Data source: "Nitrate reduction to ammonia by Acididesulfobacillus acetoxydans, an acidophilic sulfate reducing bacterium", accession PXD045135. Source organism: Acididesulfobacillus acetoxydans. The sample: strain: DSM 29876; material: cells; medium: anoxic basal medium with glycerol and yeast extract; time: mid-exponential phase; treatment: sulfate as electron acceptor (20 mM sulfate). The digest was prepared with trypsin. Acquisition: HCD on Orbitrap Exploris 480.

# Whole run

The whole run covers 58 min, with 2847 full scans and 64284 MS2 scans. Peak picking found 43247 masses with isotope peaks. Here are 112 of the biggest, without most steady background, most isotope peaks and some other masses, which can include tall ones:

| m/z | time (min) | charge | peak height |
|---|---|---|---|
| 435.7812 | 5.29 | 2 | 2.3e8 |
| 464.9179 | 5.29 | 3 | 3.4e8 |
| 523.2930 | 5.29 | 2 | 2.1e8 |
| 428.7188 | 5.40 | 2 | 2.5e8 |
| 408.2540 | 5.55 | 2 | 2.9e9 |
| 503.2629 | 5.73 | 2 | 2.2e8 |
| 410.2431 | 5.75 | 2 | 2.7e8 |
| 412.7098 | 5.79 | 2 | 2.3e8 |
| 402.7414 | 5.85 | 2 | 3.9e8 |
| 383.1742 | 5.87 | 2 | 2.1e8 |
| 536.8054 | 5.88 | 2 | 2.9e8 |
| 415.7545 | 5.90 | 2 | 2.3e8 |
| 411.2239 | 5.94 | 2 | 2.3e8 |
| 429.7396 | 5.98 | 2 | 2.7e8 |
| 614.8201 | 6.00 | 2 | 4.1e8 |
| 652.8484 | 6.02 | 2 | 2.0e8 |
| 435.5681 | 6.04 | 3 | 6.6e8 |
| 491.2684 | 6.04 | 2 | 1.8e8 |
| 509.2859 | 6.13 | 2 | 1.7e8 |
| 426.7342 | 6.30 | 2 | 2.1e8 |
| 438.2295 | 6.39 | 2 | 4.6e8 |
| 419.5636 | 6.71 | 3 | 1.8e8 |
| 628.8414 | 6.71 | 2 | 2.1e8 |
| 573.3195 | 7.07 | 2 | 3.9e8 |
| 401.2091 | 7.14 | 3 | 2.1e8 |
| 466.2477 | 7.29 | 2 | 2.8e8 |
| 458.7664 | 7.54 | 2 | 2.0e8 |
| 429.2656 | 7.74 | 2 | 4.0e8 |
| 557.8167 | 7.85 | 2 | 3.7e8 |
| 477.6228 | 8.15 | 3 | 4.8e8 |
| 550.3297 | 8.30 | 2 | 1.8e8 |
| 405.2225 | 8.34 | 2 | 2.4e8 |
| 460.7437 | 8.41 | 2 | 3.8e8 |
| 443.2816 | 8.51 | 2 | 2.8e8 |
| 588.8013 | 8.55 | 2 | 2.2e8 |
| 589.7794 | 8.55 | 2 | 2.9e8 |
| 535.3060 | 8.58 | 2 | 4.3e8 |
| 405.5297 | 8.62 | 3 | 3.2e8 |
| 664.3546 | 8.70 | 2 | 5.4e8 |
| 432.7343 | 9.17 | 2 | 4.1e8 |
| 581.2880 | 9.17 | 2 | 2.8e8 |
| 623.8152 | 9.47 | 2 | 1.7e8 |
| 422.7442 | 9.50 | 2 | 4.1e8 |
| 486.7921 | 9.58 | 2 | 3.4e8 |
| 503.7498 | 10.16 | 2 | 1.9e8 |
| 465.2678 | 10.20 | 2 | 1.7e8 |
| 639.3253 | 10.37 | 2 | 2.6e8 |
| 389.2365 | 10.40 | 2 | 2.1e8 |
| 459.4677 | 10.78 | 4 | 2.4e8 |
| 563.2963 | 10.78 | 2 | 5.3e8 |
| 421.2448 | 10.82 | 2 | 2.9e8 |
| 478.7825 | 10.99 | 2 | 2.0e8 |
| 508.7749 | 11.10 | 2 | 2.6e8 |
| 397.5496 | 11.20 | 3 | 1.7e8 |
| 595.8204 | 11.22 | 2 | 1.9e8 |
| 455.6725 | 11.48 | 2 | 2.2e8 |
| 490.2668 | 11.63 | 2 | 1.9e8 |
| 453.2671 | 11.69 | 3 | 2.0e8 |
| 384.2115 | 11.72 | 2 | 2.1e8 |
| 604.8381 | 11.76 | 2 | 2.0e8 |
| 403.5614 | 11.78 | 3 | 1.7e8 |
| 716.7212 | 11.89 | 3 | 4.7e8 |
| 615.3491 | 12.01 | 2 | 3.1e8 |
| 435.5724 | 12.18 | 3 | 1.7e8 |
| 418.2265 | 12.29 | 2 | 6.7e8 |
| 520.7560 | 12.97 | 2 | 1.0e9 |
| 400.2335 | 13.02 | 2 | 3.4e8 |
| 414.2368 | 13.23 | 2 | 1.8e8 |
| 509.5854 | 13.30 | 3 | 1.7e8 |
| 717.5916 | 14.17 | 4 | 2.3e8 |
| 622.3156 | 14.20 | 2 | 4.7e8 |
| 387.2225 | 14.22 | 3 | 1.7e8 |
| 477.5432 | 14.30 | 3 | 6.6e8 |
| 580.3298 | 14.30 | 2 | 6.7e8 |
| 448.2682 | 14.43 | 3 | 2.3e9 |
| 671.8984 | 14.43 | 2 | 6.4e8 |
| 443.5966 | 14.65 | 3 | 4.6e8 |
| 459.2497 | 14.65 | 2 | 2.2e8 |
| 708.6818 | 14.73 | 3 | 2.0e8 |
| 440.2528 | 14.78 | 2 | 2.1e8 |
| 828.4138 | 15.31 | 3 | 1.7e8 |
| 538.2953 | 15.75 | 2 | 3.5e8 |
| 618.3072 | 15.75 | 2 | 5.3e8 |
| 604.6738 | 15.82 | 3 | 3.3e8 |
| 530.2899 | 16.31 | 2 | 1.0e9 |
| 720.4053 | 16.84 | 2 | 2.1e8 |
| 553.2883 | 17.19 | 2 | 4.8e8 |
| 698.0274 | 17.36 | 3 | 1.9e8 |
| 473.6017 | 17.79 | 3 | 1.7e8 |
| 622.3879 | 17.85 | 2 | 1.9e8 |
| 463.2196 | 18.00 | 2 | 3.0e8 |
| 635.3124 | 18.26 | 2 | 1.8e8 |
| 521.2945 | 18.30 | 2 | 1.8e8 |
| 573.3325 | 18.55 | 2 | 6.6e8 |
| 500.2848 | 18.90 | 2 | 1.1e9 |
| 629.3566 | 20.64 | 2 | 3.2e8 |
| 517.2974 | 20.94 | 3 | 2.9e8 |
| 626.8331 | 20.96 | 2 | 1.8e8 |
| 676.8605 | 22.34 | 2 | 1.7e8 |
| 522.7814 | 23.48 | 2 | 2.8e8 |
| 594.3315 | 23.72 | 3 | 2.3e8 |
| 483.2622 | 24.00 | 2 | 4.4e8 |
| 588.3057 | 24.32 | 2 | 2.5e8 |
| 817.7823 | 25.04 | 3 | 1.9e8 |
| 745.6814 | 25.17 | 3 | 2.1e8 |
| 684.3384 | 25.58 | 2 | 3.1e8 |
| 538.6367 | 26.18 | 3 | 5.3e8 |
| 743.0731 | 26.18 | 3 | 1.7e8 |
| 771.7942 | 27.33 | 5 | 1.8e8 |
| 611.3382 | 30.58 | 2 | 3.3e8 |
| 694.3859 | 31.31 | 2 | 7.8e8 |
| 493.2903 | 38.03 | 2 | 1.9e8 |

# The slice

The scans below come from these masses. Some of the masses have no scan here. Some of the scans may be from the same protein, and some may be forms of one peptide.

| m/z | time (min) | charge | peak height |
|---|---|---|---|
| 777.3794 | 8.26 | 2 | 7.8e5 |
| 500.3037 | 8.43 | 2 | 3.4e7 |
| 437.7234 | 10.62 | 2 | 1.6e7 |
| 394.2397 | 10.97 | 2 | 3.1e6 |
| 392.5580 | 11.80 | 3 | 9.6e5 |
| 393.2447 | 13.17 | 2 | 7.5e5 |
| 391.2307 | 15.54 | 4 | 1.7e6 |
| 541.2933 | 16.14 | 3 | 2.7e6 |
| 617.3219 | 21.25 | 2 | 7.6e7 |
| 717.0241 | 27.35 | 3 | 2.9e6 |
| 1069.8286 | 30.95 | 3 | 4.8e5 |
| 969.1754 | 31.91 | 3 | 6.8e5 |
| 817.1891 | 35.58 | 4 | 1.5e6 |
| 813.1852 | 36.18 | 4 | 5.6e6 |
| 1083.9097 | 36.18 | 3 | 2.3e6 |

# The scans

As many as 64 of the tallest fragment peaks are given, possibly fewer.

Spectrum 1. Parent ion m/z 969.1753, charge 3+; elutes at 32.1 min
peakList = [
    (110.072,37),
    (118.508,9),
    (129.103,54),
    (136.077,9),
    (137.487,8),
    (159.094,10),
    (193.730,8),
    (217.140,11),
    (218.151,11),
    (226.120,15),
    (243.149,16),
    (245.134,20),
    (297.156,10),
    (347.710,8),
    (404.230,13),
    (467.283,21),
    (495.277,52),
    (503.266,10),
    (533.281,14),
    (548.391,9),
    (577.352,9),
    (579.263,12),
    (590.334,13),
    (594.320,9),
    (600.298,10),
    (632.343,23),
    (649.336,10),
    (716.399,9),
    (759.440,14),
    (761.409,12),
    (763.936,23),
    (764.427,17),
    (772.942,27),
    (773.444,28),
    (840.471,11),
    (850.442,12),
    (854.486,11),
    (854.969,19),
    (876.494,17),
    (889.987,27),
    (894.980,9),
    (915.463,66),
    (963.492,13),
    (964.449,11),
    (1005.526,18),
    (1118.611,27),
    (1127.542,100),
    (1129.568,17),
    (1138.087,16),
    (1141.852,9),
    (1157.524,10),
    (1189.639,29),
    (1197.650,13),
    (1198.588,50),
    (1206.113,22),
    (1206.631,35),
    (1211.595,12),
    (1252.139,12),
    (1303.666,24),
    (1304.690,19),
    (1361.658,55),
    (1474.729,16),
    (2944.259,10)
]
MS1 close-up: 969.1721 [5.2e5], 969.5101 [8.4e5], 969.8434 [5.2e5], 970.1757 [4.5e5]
Peak assignments: 218.15: y2 +AK, 404.23: y3 +W, 533.28: y4 +E, 632.34: y5 +V, 915.46: y8 +PAD, 1127.54: y10 +PD, 1198.59: y11 +A, 1361.66: y12 +Y, 1474.73: y13 +L, 1206.11: y22++, 245.13: b2 +MI, 495.28: b4 +IH, 876.49: b8, 1005.53: b9 +E, 503.27: b9++, 1118.61: b10 +L, 1189.64: b11 +A, 1303.67: b12 +N, 716.40: b13++ +K, 772.94: b14++ +L, 854.49: b15++ +Y, 889.99: b16++ +A, 129.10: y1-H2O, 763.94: b14-H2O++, 764.43: b14-NH3++, 217.14: a2, 467.28: a4, 963.49: precursor-NH3+++, 110.07: imm H, 136.08: imm Y, 159.09: imm W, 773.44: b14++ M+1
Sequences that fit:
- MIIHPGQVELANKLYAPDPADVEWAK [very strong]

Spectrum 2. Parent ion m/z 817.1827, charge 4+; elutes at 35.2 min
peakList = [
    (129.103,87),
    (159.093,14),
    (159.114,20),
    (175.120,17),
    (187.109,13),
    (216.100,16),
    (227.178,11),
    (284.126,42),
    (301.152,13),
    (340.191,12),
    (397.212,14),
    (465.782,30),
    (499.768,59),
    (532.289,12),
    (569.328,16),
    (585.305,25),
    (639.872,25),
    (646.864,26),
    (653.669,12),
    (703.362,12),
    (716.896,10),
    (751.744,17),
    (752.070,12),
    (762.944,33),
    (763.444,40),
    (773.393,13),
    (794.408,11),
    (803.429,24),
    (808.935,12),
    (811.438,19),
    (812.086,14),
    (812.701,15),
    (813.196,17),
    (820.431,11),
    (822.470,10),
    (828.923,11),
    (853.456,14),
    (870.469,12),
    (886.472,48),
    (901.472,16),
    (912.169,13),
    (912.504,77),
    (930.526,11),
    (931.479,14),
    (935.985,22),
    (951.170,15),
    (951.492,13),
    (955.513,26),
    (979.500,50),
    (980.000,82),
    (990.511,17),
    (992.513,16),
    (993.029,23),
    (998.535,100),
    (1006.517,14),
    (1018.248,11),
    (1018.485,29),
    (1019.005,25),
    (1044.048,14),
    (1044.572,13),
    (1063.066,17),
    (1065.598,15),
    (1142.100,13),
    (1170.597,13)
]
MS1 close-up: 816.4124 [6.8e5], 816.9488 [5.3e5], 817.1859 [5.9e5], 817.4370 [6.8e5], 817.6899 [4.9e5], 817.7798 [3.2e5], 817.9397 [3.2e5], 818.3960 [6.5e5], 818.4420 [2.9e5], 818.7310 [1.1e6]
Peak assignments: 175.12: y1 +R, 901.47: y8, 998.54: y9 +P, 499.77: y9++, 828.92: y15++, 935.99: y17++ +TL, 992.51: y18++ +I, 1142.10: y21++ +ADI, 773.39: b7, 886.47: b8 +I, 585.31: b11++ +PAD, 284.13: internal PAD, 340.19: internal PEI, 397.21: internal IPAD
Sequences that fit:
- M[Oxidation]ISKAPEIPADIITLDLEDSVPPAEKETAR [strong]

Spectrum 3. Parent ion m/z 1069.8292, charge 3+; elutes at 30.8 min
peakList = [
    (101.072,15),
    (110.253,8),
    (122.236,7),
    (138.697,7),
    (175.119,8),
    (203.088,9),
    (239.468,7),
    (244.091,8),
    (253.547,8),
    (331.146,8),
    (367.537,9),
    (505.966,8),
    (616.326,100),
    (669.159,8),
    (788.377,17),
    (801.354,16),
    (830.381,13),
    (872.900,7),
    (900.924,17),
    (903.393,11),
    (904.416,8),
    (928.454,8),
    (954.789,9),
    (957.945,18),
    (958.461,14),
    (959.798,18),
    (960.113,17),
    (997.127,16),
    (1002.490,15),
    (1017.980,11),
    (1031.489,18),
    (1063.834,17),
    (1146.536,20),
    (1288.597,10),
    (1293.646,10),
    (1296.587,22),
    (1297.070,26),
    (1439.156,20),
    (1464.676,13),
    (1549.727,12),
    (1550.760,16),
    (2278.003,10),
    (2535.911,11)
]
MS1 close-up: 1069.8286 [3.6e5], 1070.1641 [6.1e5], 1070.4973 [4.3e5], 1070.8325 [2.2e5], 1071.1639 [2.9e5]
Peak assignments: 175.12: y1 +R, 616.33: y6, 788.38: y8 +GD, 903.39: y9 +D, 1002.49: y10 +V, 1146.54: y12 +GS, 1464.68: y15 +GNF, 801.35: y16++ +H, 1439.16: y27++, 203.09: b2 +MA, 331.15: b3 +Q, 928.45: b8, 1549.73: b13, 900.92: b16++ +GHG, 957.95: b17++ +N, 1031.49: b18++ +F, 1296.59: b24++, 1288.60: y25-H2O++, 1063.83: precursor-H2O+++, 101.07: imm Q
Sequences that fit:
- MAQPWASRYPFVDGHGNFGSVDGDPAAAMR [strong]

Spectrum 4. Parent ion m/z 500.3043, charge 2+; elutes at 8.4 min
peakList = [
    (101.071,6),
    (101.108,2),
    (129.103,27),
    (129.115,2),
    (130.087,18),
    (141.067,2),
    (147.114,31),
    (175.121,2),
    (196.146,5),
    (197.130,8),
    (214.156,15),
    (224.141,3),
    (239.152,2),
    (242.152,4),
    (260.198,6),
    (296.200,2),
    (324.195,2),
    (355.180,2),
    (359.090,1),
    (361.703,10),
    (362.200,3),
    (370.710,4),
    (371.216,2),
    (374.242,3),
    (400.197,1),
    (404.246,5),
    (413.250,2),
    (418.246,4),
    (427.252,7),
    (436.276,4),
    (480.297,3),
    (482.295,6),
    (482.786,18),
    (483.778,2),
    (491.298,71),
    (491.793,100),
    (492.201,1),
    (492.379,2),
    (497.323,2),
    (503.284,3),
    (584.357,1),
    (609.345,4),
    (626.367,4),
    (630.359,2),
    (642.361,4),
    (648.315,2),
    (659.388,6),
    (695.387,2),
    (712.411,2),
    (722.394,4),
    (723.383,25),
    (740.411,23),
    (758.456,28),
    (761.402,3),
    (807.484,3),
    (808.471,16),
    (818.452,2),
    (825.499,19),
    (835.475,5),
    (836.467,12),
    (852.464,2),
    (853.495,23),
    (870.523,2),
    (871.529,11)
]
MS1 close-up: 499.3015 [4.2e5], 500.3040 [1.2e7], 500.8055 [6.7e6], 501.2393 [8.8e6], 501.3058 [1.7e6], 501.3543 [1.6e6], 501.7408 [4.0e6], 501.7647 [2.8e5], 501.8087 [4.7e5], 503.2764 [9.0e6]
Peak assignments: 147.11: y1 +K, 260.20: y2 +L, 374.24: y3 +N, 503.28: y4 +E, 659.39: y5 +R, 758.46: y6 +V, 436.28: y7++ +L, 242.15: b2 +QL, 497.32: b4 +VR, 626.37: b5 +E, 740.41: b6 +N, 370.71: b6++, 853.50: b7 +L, 427.25: b7++, 129.10: y1-H2O, 130.09: y1-NH3, 642.36: y5-NH3, 371.22: y6-NH3++, 224.14: b2-H2O, 324.20: b3-NH3, 480.30: b4-NH3, 609.35: b5-NH3, 722.39: b6-H2O, 723.38: b6-NH3, 361.70: b6-H2O++, 362.20: b6-NH3++, 835.48: b7-H2O, 836.47: b7-NH3, 418.25: b7-H2O++, 101.07: a1, 214.16: a2, 712.41: a6, 825.50: a7, 491.30: precursor-H2O++, 491.79: precursor-NH3++, 400.20: internal REN, 101.11: imm K, 129.12: imm R
Sequences that fit:
- QLVRENLK [very strong]

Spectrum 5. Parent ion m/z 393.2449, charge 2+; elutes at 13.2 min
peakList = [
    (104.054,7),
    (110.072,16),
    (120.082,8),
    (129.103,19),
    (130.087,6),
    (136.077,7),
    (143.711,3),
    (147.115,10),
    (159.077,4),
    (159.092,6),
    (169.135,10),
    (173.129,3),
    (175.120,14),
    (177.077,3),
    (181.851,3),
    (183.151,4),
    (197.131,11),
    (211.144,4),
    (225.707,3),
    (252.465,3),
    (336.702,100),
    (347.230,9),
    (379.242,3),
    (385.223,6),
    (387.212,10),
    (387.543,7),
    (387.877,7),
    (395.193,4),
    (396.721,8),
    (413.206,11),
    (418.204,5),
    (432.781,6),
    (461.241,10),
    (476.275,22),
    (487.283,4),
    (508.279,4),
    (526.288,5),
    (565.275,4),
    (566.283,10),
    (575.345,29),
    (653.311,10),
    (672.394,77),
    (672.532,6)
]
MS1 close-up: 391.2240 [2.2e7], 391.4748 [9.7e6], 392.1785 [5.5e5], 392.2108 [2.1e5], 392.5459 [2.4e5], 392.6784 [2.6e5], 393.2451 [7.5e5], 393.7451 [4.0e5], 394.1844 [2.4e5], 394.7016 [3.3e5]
Peak assignments: 147.12: y1 +K, 347.23: y3 +SL, 476.28: y4 +E, 575.35: y5 +V, 672.39: y6 +P, 336.70: y6++, 211.14: b2 +IP, 526.29: b5 +VES, 129.10: y1-H2O, 130.09: y1-NH3, 508.28: b5-H2O, 183.15: a2, 169.14: internal PV-CO, 197.13: internal PV, 413.21: internal PVES
Sequences that fit:
- IPVESLK [very strong]

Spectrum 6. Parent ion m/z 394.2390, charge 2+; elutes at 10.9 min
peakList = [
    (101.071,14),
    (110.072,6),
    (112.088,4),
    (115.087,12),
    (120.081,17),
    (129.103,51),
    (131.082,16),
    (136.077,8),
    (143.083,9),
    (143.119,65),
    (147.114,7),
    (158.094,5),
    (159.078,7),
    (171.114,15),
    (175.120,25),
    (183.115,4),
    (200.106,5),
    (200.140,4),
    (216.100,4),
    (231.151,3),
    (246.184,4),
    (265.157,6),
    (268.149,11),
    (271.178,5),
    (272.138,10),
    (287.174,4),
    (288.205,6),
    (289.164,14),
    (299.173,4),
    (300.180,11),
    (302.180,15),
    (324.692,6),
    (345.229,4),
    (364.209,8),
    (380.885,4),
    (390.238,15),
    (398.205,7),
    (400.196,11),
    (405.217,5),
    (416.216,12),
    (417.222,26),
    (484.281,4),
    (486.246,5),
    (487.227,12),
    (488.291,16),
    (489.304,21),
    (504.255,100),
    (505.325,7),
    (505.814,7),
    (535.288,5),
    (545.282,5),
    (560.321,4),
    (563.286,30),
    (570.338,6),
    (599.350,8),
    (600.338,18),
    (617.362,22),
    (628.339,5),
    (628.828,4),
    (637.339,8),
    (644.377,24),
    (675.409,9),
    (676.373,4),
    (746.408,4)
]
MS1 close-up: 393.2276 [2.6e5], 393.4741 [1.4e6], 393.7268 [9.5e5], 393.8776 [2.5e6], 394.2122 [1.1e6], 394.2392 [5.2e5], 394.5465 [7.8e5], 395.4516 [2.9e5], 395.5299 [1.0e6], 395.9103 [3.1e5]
Peak assignments: 147.11: y1 +K, 246.18: y2 +V, 390.24: y4 +GS, 489.30: y5 +V, 617.36: y6 +Q, 171.11: b2 +GL, 299.17: b3 +Q, 129.10: y1-H2O, 599.35: y6-H2O, 600.34: y6-NH3, 300.18: y6-H2O++, 143.12: a2, 271.18: a3, 101.07: imm Q
Sequences that fit:
- GLQVGSVK [strong]

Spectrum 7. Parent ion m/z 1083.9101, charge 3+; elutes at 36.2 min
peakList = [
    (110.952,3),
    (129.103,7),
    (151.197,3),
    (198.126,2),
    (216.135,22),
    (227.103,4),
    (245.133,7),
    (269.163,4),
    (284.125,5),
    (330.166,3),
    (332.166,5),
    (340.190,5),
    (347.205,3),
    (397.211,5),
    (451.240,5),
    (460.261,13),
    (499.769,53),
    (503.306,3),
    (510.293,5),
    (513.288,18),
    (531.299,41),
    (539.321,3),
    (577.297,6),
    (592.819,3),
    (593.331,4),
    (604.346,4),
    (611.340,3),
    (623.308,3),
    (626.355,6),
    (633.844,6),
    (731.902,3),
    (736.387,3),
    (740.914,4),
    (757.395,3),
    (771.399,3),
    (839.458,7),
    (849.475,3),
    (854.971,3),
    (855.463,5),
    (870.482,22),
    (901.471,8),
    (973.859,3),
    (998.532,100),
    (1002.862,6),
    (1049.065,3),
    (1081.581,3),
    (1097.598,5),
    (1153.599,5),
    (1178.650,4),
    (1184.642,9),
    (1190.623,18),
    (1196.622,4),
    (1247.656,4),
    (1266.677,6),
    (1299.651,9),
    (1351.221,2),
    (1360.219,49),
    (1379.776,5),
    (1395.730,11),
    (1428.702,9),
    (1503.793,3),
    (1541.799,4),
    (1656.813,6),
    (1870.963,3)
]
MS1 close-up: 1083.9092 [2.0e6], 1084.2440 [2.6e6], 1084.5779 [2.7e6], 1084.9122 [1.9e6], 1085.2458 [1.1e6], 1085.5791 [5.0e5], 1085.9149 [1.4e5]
Relative to scan 2, the neutral mass is about 15.99 Da lighter. The peaks in common include that scan's y8, y9 and y9++. Shifted by that mass, divided by the ion's charge: scan 2's b7 to 757.40, b8 to 870.48, b11++ to 577.30.
Peak assignments: 347.21: y3 +TAR, 604.35: y5 +KE, 901.47: y8 +PAE, 451.24: y8++, 998.53: y9 +P, 499.77: y9++, 1097.60: y10 +V, 1184.64: y11 +S, 592.82: y11++, 1299.65: y12 +D, 1428.70: y13 +E, 1541.80: y14 +L, 771.40: y14++, 1656.81: y15 +D, 1870.96: y17 +TL, 1049.07: y19++ +II, 1190.62: y22++ +PAD, 1360.22: y25++ +PEI, 1395.73: y26++ +A, 245.13: b2 +MI, 332.17: b3 +S, 460.26: b4 +K, 531.30: b5 +A, 757.40: b7 +PE, 870.48: b8 +I, 1153.60: b11 +PAD, 577.30: b11++, 1266.68: b12 +I, 633.84: b12++, 1379.78: b13 +I, 740.91: b14++ +T, 854.97: b16++ +LD, 1351.22: y25-H2O++, 513.29: b5-H2O, 731.90: b14-H2O++, 503.31: a5, 198.13: internal SK-H2O, 216.14: internal SK, 227.10: internal PE, 284.13: internal PAD, 330.17: internal TLD, 340.19: internal PEI, 397.21: internal IPAD, 510.29: internal PADII, 611.34: internal PADIIT, 623.31: internal PEIPAD
Sequences that fit:
- MISKAPEIPADIITLDLEDSVPPAEKETAR [very strong]

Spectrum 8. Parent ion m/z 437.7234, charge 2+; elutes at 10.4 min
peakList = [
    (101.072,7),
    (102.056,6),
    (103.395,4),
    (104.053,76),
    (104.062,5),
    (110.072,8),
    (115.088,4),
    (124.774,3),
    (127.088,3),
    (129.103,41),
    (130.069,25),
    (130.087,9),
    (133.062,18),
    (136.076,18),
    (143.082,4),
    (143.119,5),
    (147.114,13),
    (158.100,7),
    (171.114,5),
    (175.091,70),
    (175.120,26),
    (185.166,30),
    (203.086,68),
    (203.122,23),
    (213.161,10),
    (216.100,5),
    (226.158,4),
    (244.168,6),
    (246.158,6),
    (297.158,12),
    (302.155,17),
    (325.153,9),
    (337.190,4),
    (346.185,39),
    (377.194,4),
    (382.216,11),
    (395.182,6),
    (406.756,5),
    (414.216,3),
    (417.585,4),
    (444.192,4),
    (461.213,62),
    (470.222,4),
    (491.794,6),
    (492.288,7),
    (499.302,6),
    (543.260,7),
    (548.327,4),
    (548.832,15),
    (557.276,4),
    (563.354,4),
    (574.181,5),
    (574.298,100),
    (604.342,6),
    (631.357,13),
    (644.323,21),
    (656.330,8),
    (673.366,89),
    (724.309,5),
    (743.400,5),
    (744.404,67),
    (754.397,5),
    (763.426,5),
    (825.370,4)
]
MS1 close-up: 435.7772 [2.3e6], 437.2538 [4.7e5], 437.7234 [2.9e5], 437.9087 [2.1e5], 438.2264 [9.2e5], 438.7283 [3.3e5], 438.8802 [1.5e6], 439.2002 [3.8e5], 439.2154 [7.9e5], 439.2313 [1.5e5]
Peak assignments: no assignments
Sequences that fit: none found

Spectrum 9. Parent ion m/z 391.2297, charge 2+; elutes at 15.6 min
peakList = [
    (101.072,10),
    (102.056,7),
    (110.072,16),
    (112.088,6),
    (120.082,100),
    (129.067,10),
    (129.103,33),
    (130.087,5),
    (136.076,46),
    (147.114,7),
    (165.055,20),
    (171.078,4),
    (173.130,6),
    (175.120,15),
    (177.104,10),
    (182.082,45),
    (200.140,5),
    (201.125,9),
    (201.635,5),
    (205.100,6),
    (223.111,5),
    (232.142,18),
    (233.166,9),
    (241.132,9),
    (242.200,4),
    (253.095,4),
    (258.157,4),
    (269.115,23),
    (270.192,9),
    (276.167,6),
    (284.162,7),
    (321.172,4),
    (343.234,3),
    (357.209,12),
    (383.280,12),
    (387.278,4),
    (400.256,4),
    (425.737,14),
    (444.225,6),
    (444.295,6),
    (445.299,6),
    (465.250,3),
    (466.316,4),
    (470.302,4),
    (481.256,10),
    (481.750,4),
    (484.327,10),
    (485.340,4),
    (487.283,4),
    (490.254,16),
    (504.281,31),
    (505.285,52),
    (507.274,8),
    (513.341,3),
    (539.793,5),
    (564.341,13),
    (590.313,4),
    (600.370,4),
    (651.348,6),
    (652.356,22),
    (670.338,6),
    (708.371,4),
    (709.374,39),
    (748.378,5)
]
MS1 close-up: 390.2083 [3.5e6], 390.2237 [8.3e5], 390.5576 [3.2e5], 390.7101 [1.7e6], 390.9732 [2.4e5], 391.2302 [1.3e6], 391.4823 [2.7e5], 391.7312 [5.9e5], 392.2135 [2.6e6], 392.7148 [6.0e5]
Peak assignments: 182.08: y1 +Y, 269.12: y2 +S, 200.14: b2 +AK, 400.26: b4 +TV, 513.34: b5 +L, 600.37: b6 +S, 284.16: b3-NH3, 136.08: imm Y
Sequences that fit:
- AKTVLSY [weak]

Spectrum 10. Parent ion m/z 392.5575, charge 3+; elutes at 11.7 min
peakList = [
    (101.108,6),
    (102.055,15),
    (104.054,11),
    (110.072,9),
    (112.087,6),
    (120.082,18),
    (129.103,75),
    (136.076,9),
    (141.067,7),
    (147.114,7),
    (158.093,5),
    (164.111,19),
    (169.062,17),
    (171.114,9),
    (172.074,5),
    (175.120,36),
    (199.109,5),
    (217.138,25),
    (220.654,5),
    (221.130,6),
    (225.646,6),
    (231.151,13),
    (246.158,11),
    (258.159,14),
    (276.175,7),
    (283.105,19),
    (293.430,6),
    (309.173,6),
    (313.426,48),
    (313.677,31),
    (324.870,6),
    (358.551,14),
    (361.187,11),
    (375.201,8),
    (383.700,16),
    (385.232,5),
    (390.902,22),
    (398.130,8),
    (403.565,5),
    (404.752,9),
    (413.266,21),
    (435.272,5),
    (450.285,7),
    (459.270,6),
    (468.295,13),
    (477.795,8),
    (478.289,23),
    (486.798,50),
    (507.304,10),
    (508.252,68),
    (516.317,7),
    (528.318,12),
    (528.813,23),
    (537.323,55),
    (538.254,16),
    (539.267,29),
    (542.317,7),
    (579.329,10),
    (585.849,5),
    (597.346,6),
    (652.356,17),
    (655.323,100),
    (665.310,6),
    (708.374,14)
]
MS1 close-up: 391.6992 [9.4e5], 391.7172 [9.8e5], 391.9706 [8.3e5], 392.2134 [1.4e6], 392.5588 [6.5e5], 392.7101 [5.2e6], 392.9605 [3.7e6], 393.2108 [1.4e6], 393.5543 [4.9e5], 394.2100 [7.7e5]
Peak assignments: 175.12: y1 +R, 450.29: y3 +FK, 225.65: y3++, 579.33: y4 +E, 708.37: y5 +E, 258.16: b2 +RT, 468.30: b4 +PI, 597.35: b5 +E, 158.09: y1-NH3, 101.11: imm K, 102.06: imm E, 112.09: imm R-NH3, 120.08: imm F
Sequences that fit:
- RTPIEEFKR [strong]

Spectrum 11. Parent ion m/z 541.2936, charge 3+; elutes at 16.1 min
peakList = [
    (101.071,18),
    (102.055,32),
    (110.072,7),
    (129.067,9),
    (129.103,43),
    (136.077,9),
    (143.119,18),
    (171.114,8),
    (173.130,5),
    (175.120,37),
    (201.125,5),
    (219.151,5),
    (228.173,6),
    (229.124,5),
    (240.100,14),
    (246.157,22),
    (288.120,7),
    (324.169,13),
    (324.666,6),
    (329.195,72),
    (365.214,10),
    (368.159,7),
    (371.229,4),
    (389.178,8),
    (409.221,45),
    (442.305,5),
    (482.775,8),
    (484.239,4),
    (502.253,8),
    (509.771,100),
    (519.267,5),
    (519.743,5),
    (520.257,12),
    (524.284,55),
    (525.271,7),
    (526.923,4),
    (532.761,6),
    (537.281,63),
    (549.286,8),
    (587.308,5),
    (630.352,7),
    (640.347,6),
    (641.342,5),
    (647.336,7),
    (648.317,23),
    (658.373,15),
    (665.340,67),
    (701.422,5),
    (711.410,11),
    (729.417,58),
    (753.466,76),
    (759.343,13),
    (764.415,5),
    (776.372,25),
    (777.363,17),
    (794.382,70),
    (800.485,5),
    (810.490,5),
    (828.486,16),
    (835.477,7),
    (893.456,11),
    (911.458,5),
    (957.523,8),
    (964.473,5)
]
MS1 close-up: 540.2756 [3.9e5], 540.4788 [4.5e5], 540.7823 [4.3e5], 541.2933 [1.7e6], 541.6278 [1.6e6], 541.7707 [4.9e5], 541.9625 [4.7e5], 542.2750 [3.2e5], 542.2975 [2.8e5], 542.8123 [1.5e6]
Peak assignments: 175.12: y1 +R, 246.16: y2 +A, 409.22: y3 +Y, 537.28: y4 +Q, 665.34: y5 +Q, 794.38: y6 +E, 893.46: y7 +V, 228.17: b2 +VK, 442.31: b4 +LT, 658.37: b6 +SE, 729.42: b7 +A, 365.21: b7++, 828.49: b8 +V, 957.52: b9 +E, 519.27: y4-H2O, 520.26: y4-NH3, 648.32: y5-NH3, 776.37: y6-H2O, 777.36: y6-NH3, 389.18: y6-NH3++, 711.41: b7-H2O, 701.42: a7, 143.12: internal AV-CO, 171.11: internal AV, 288.12: internal SEA, 101.07: imm Q, 102.06: imm E, 136.08: imm Y
Sequences that fit:
- VKLTSEAVEQQYAR [very strong]

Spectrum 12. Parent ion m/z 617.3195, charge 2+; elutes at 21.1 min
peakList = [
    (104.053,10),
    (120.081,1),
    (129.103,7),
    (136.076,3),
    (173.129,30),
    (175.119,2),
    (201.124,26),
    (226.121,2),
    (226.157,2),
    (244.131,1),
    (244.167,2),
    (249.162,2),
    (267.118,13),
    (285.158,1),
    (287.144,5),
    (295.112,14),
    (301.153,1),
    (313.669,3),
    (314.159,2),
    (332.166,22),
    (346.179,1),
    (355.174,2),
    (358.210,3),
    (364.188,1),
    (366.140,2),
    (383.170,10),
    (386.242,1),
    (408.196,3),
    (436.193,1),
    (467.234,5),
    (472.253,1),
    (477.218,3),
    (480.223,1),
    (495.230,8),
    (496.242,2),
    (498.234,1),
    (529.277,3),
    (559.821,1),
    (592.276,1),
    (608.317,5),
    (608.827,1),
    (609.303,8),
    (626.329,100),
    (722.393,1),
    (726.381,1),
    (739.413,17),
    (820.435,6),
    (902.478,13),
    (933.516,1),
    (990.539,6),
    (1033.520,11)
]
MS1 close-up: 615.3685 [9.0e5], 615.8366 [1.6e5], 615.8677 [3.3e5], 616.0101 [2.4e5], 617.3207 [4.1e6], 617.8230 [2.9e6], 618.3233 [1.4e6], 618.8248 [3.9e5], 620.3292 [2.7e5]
Peak assignments: 244.17: y2 +PK, 358.21: y3 +N, 472.25: y4 +N, 529.28: y5 +G, 626.33: y6 +P, 313.67: y6++, 739.41: y7 +I, 902.48: y8 +Y, 1033.52: y9 +M, 201.12: b2 +SI, 332.17: b3 +M, 495.23: b4 +Y, 608.32: b5 +I, 129.10: y1-H2O, 226.16: y2-H2O, 609.30: y6-NH3, 722.39: y7-NH3, 314.16: b3-H2O, 477.22: b4-H2O, 173.13: a2, 467.23: a4, 267.12: internal MY-CO, 295.11: internal MY, 383.17: internal PGNN, 408.20: internal IMY, 480.22: internal PGNNP, 104.05: imm M, 136.08: imm Y
Sequences that fit:
- SIMYIPGNNPK [very strong]
Likely interfering peptide: DKGIGQVVFDR/2 at m/z 617.33, with 175.12: y1, 244.13: b2, 301.15: b3, 820.44: y7, 933.52: y8, 990.54: y9

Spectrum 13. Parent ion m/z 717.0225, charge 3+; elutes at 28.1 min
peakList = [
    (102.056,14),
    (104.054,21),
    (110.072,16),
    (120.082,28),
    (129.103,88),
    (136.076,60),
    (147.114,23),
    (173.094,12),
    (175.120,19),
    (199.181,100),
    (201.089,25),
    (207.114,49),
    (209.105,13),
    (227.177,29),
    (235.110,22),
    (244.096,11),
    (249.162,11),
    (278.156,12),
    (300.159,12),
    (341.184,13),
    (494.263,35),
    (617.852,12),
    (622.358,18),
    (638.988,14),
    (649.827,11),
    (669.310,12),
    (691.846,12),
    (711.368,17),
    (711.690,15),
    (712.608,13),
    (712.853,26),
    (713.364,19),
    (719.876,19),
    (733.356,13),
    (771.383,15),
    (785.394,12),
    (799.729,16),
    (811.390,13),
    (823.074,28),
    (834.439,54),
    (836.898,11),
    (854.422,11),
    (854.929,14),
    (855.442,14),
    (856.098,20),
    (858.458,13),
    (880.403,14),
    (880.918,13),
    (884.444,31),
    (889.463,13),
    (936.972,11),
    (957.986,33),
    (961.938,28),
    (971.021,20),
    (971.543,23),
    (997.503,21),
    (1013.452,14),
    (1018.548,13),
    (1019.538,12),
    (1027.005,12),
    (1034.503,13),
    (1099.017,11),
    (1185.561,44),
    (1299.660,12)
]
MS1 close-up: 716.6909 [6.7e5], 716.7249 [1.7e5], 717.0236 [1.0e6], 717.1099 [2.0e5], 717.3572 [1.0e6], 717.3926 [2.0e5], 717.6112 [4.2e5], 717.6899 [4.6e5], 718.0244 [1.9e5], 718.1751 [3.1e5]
Peak assignments: 147.11: y1 +K, 494.26: y4 +PYS, 622.36: y5 +K, 834.44: y7 +PD, 997.50: y8 +Y, 1185.56: y10 +GM, 649.83: y11++ +L, 771.38: y13++ +NE, 836.90: y14++ +M, 880.40: y15++ +S, 961.94: y16++ +Y, 227.18: b2 +II, 129.10: y1-H2O, 199.18: a2, 300.16: internal ELG, 341.18: internal PDK, 102.06: imm E, 104.05: imm M, 136.08: imm Y
Sequences that fit:
- IIYSMNELGMYPDKPYSK [very strong]

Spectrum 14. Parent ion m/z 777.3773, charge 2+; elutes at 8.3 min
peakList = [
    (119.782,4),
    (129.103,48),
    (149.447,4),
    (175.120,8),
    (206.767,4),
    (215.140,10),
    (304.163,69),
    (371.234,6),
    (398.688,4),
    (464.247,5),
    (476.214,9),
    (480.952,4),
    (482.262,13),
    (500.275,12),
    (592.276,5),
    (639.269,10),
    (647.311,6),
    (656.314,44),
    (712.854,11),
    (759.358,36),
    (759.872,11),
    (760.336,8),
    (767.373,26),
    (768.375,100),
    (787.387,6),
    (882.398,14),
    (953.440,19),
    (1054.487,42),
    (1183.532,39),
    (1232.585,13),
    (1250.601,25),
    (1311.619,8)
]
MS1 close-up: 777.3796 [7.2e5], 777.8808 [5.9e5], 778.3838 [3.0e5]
Peak assignments: 175.12: y1 +R, 304.16: y2 +E, 476.21: y4 +GD, 639.27: y5 +Y, 767.37: y6 +K, 882.40: y7 +D, 953.44: y8 +A, 1054.49: y9 +T, 1183.53: y10 +E, 592.28: y10++, 1311.62: y11 +K, 656.31: y11++, 712.85: y12++ +L, 371.23: b3 +ELK, 500.28: b4 +E, 787.39: b7 +TAD, 1250.60: b11, 647.31: y11-H2O++, 482.26: b4-H2O, 1232.59: b11-H2O, 215.14: a2, 768.38: precursor-H2O++
Sequences that fit:
- ELKETADKYGDER [very strong]

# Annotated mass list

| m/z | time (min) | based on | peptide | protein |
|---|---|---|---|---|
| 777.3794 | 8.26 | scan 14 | ELKETADKYGDER | DNA topoisomerase (ATP-hydrolyzing) (A0A8S0X065) |
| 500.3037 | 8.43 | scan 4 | QLVRENLK | Citrate lyase beta subunit-like (A0A8S0XZ75) |
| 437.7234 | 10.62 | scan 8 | not assigned | - |
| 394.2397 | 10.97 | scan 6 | GLQVGSVK | Citrate lyase beta subunit-like (A0A8S0XZ75) |
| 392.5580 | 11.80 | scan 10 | RTPIEEFKR | DNA topoisomerase (ATP-hydrolyzing) (A0A8S0X065) |
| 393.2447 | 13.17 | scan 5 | IPVESLK | DNA topoisomerase (ATP-hydrolyzing) (A0A8S0X065) |
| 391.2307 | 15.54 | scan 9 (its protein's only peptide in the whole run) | AKTVLSY (uncertain) | Proton/sulfate cotransporter 2 (A0A8S0WZJ1), if the peptide is right (rests on one peptide) |
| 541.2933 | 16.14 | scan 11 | VKLTSEAVEQQYAR | Citrate lyase beta subunit-like (A0A8S0XZ75) |
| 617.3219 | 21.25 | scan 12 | SIMYIPGNNPK | Citrate lyase beta subunit-like (A0A8S0XZ75) |
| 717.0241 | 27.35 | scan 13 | IIYSMNELGMYPDKPYSK | DNA topoisomerase (ATP-hydrolyzing) (A0A8S0X065) |
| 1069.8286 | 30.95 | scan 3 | MAQPWASRYPFVDGHGNFGSVDGDPAAAMR | DNA topoisomerase (ATP-hydrolyzing) (A0A8S0X065) |
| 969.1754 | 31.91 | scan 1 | MIIHPGQVELANKLYAPDPADVEWAK | Citrate lyase beta subunit-like (A0A8S0XZ75) |
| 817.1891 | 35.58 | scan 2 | M[Oxidation]ISKAPEIPADIITLDLEDSVPPAEKETAR | Citrate lyase beta subunit-like (A0A8S0XZ75) |
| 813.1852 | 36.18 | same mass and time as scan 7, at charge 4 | MISKAPEIPADIITLDLEDSVPPAEKETAR | Citrate lyase beta subunit-like (A0A8S0XZ75) |
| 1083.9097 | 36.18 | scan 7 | MISKAPEIPADIITLDLEDSVPPAEKETAR | Citrate lyase beta subunit-like (A0A8S0XZ75) |

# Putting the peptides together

- Scans 1, 2, 4, 6, 7, 11 and 12: 6 peptides of Citrate lyase beta subunit-like (DEACI_2824, A0A8S0XZ75). These scans cover residues 6-54, 116-123, 163-176 and 220-245 of its 294 residues.
- Scans 3, 5, 10, 13 and 14: 5 peptides of DNA topoisomerase (ATP-hydrolyzing) (DEACI_2840, A0A8S0X065). These scans cover residues 48-65, 92-121, 470-482, 747-755 and 800-806 of its 831 residues.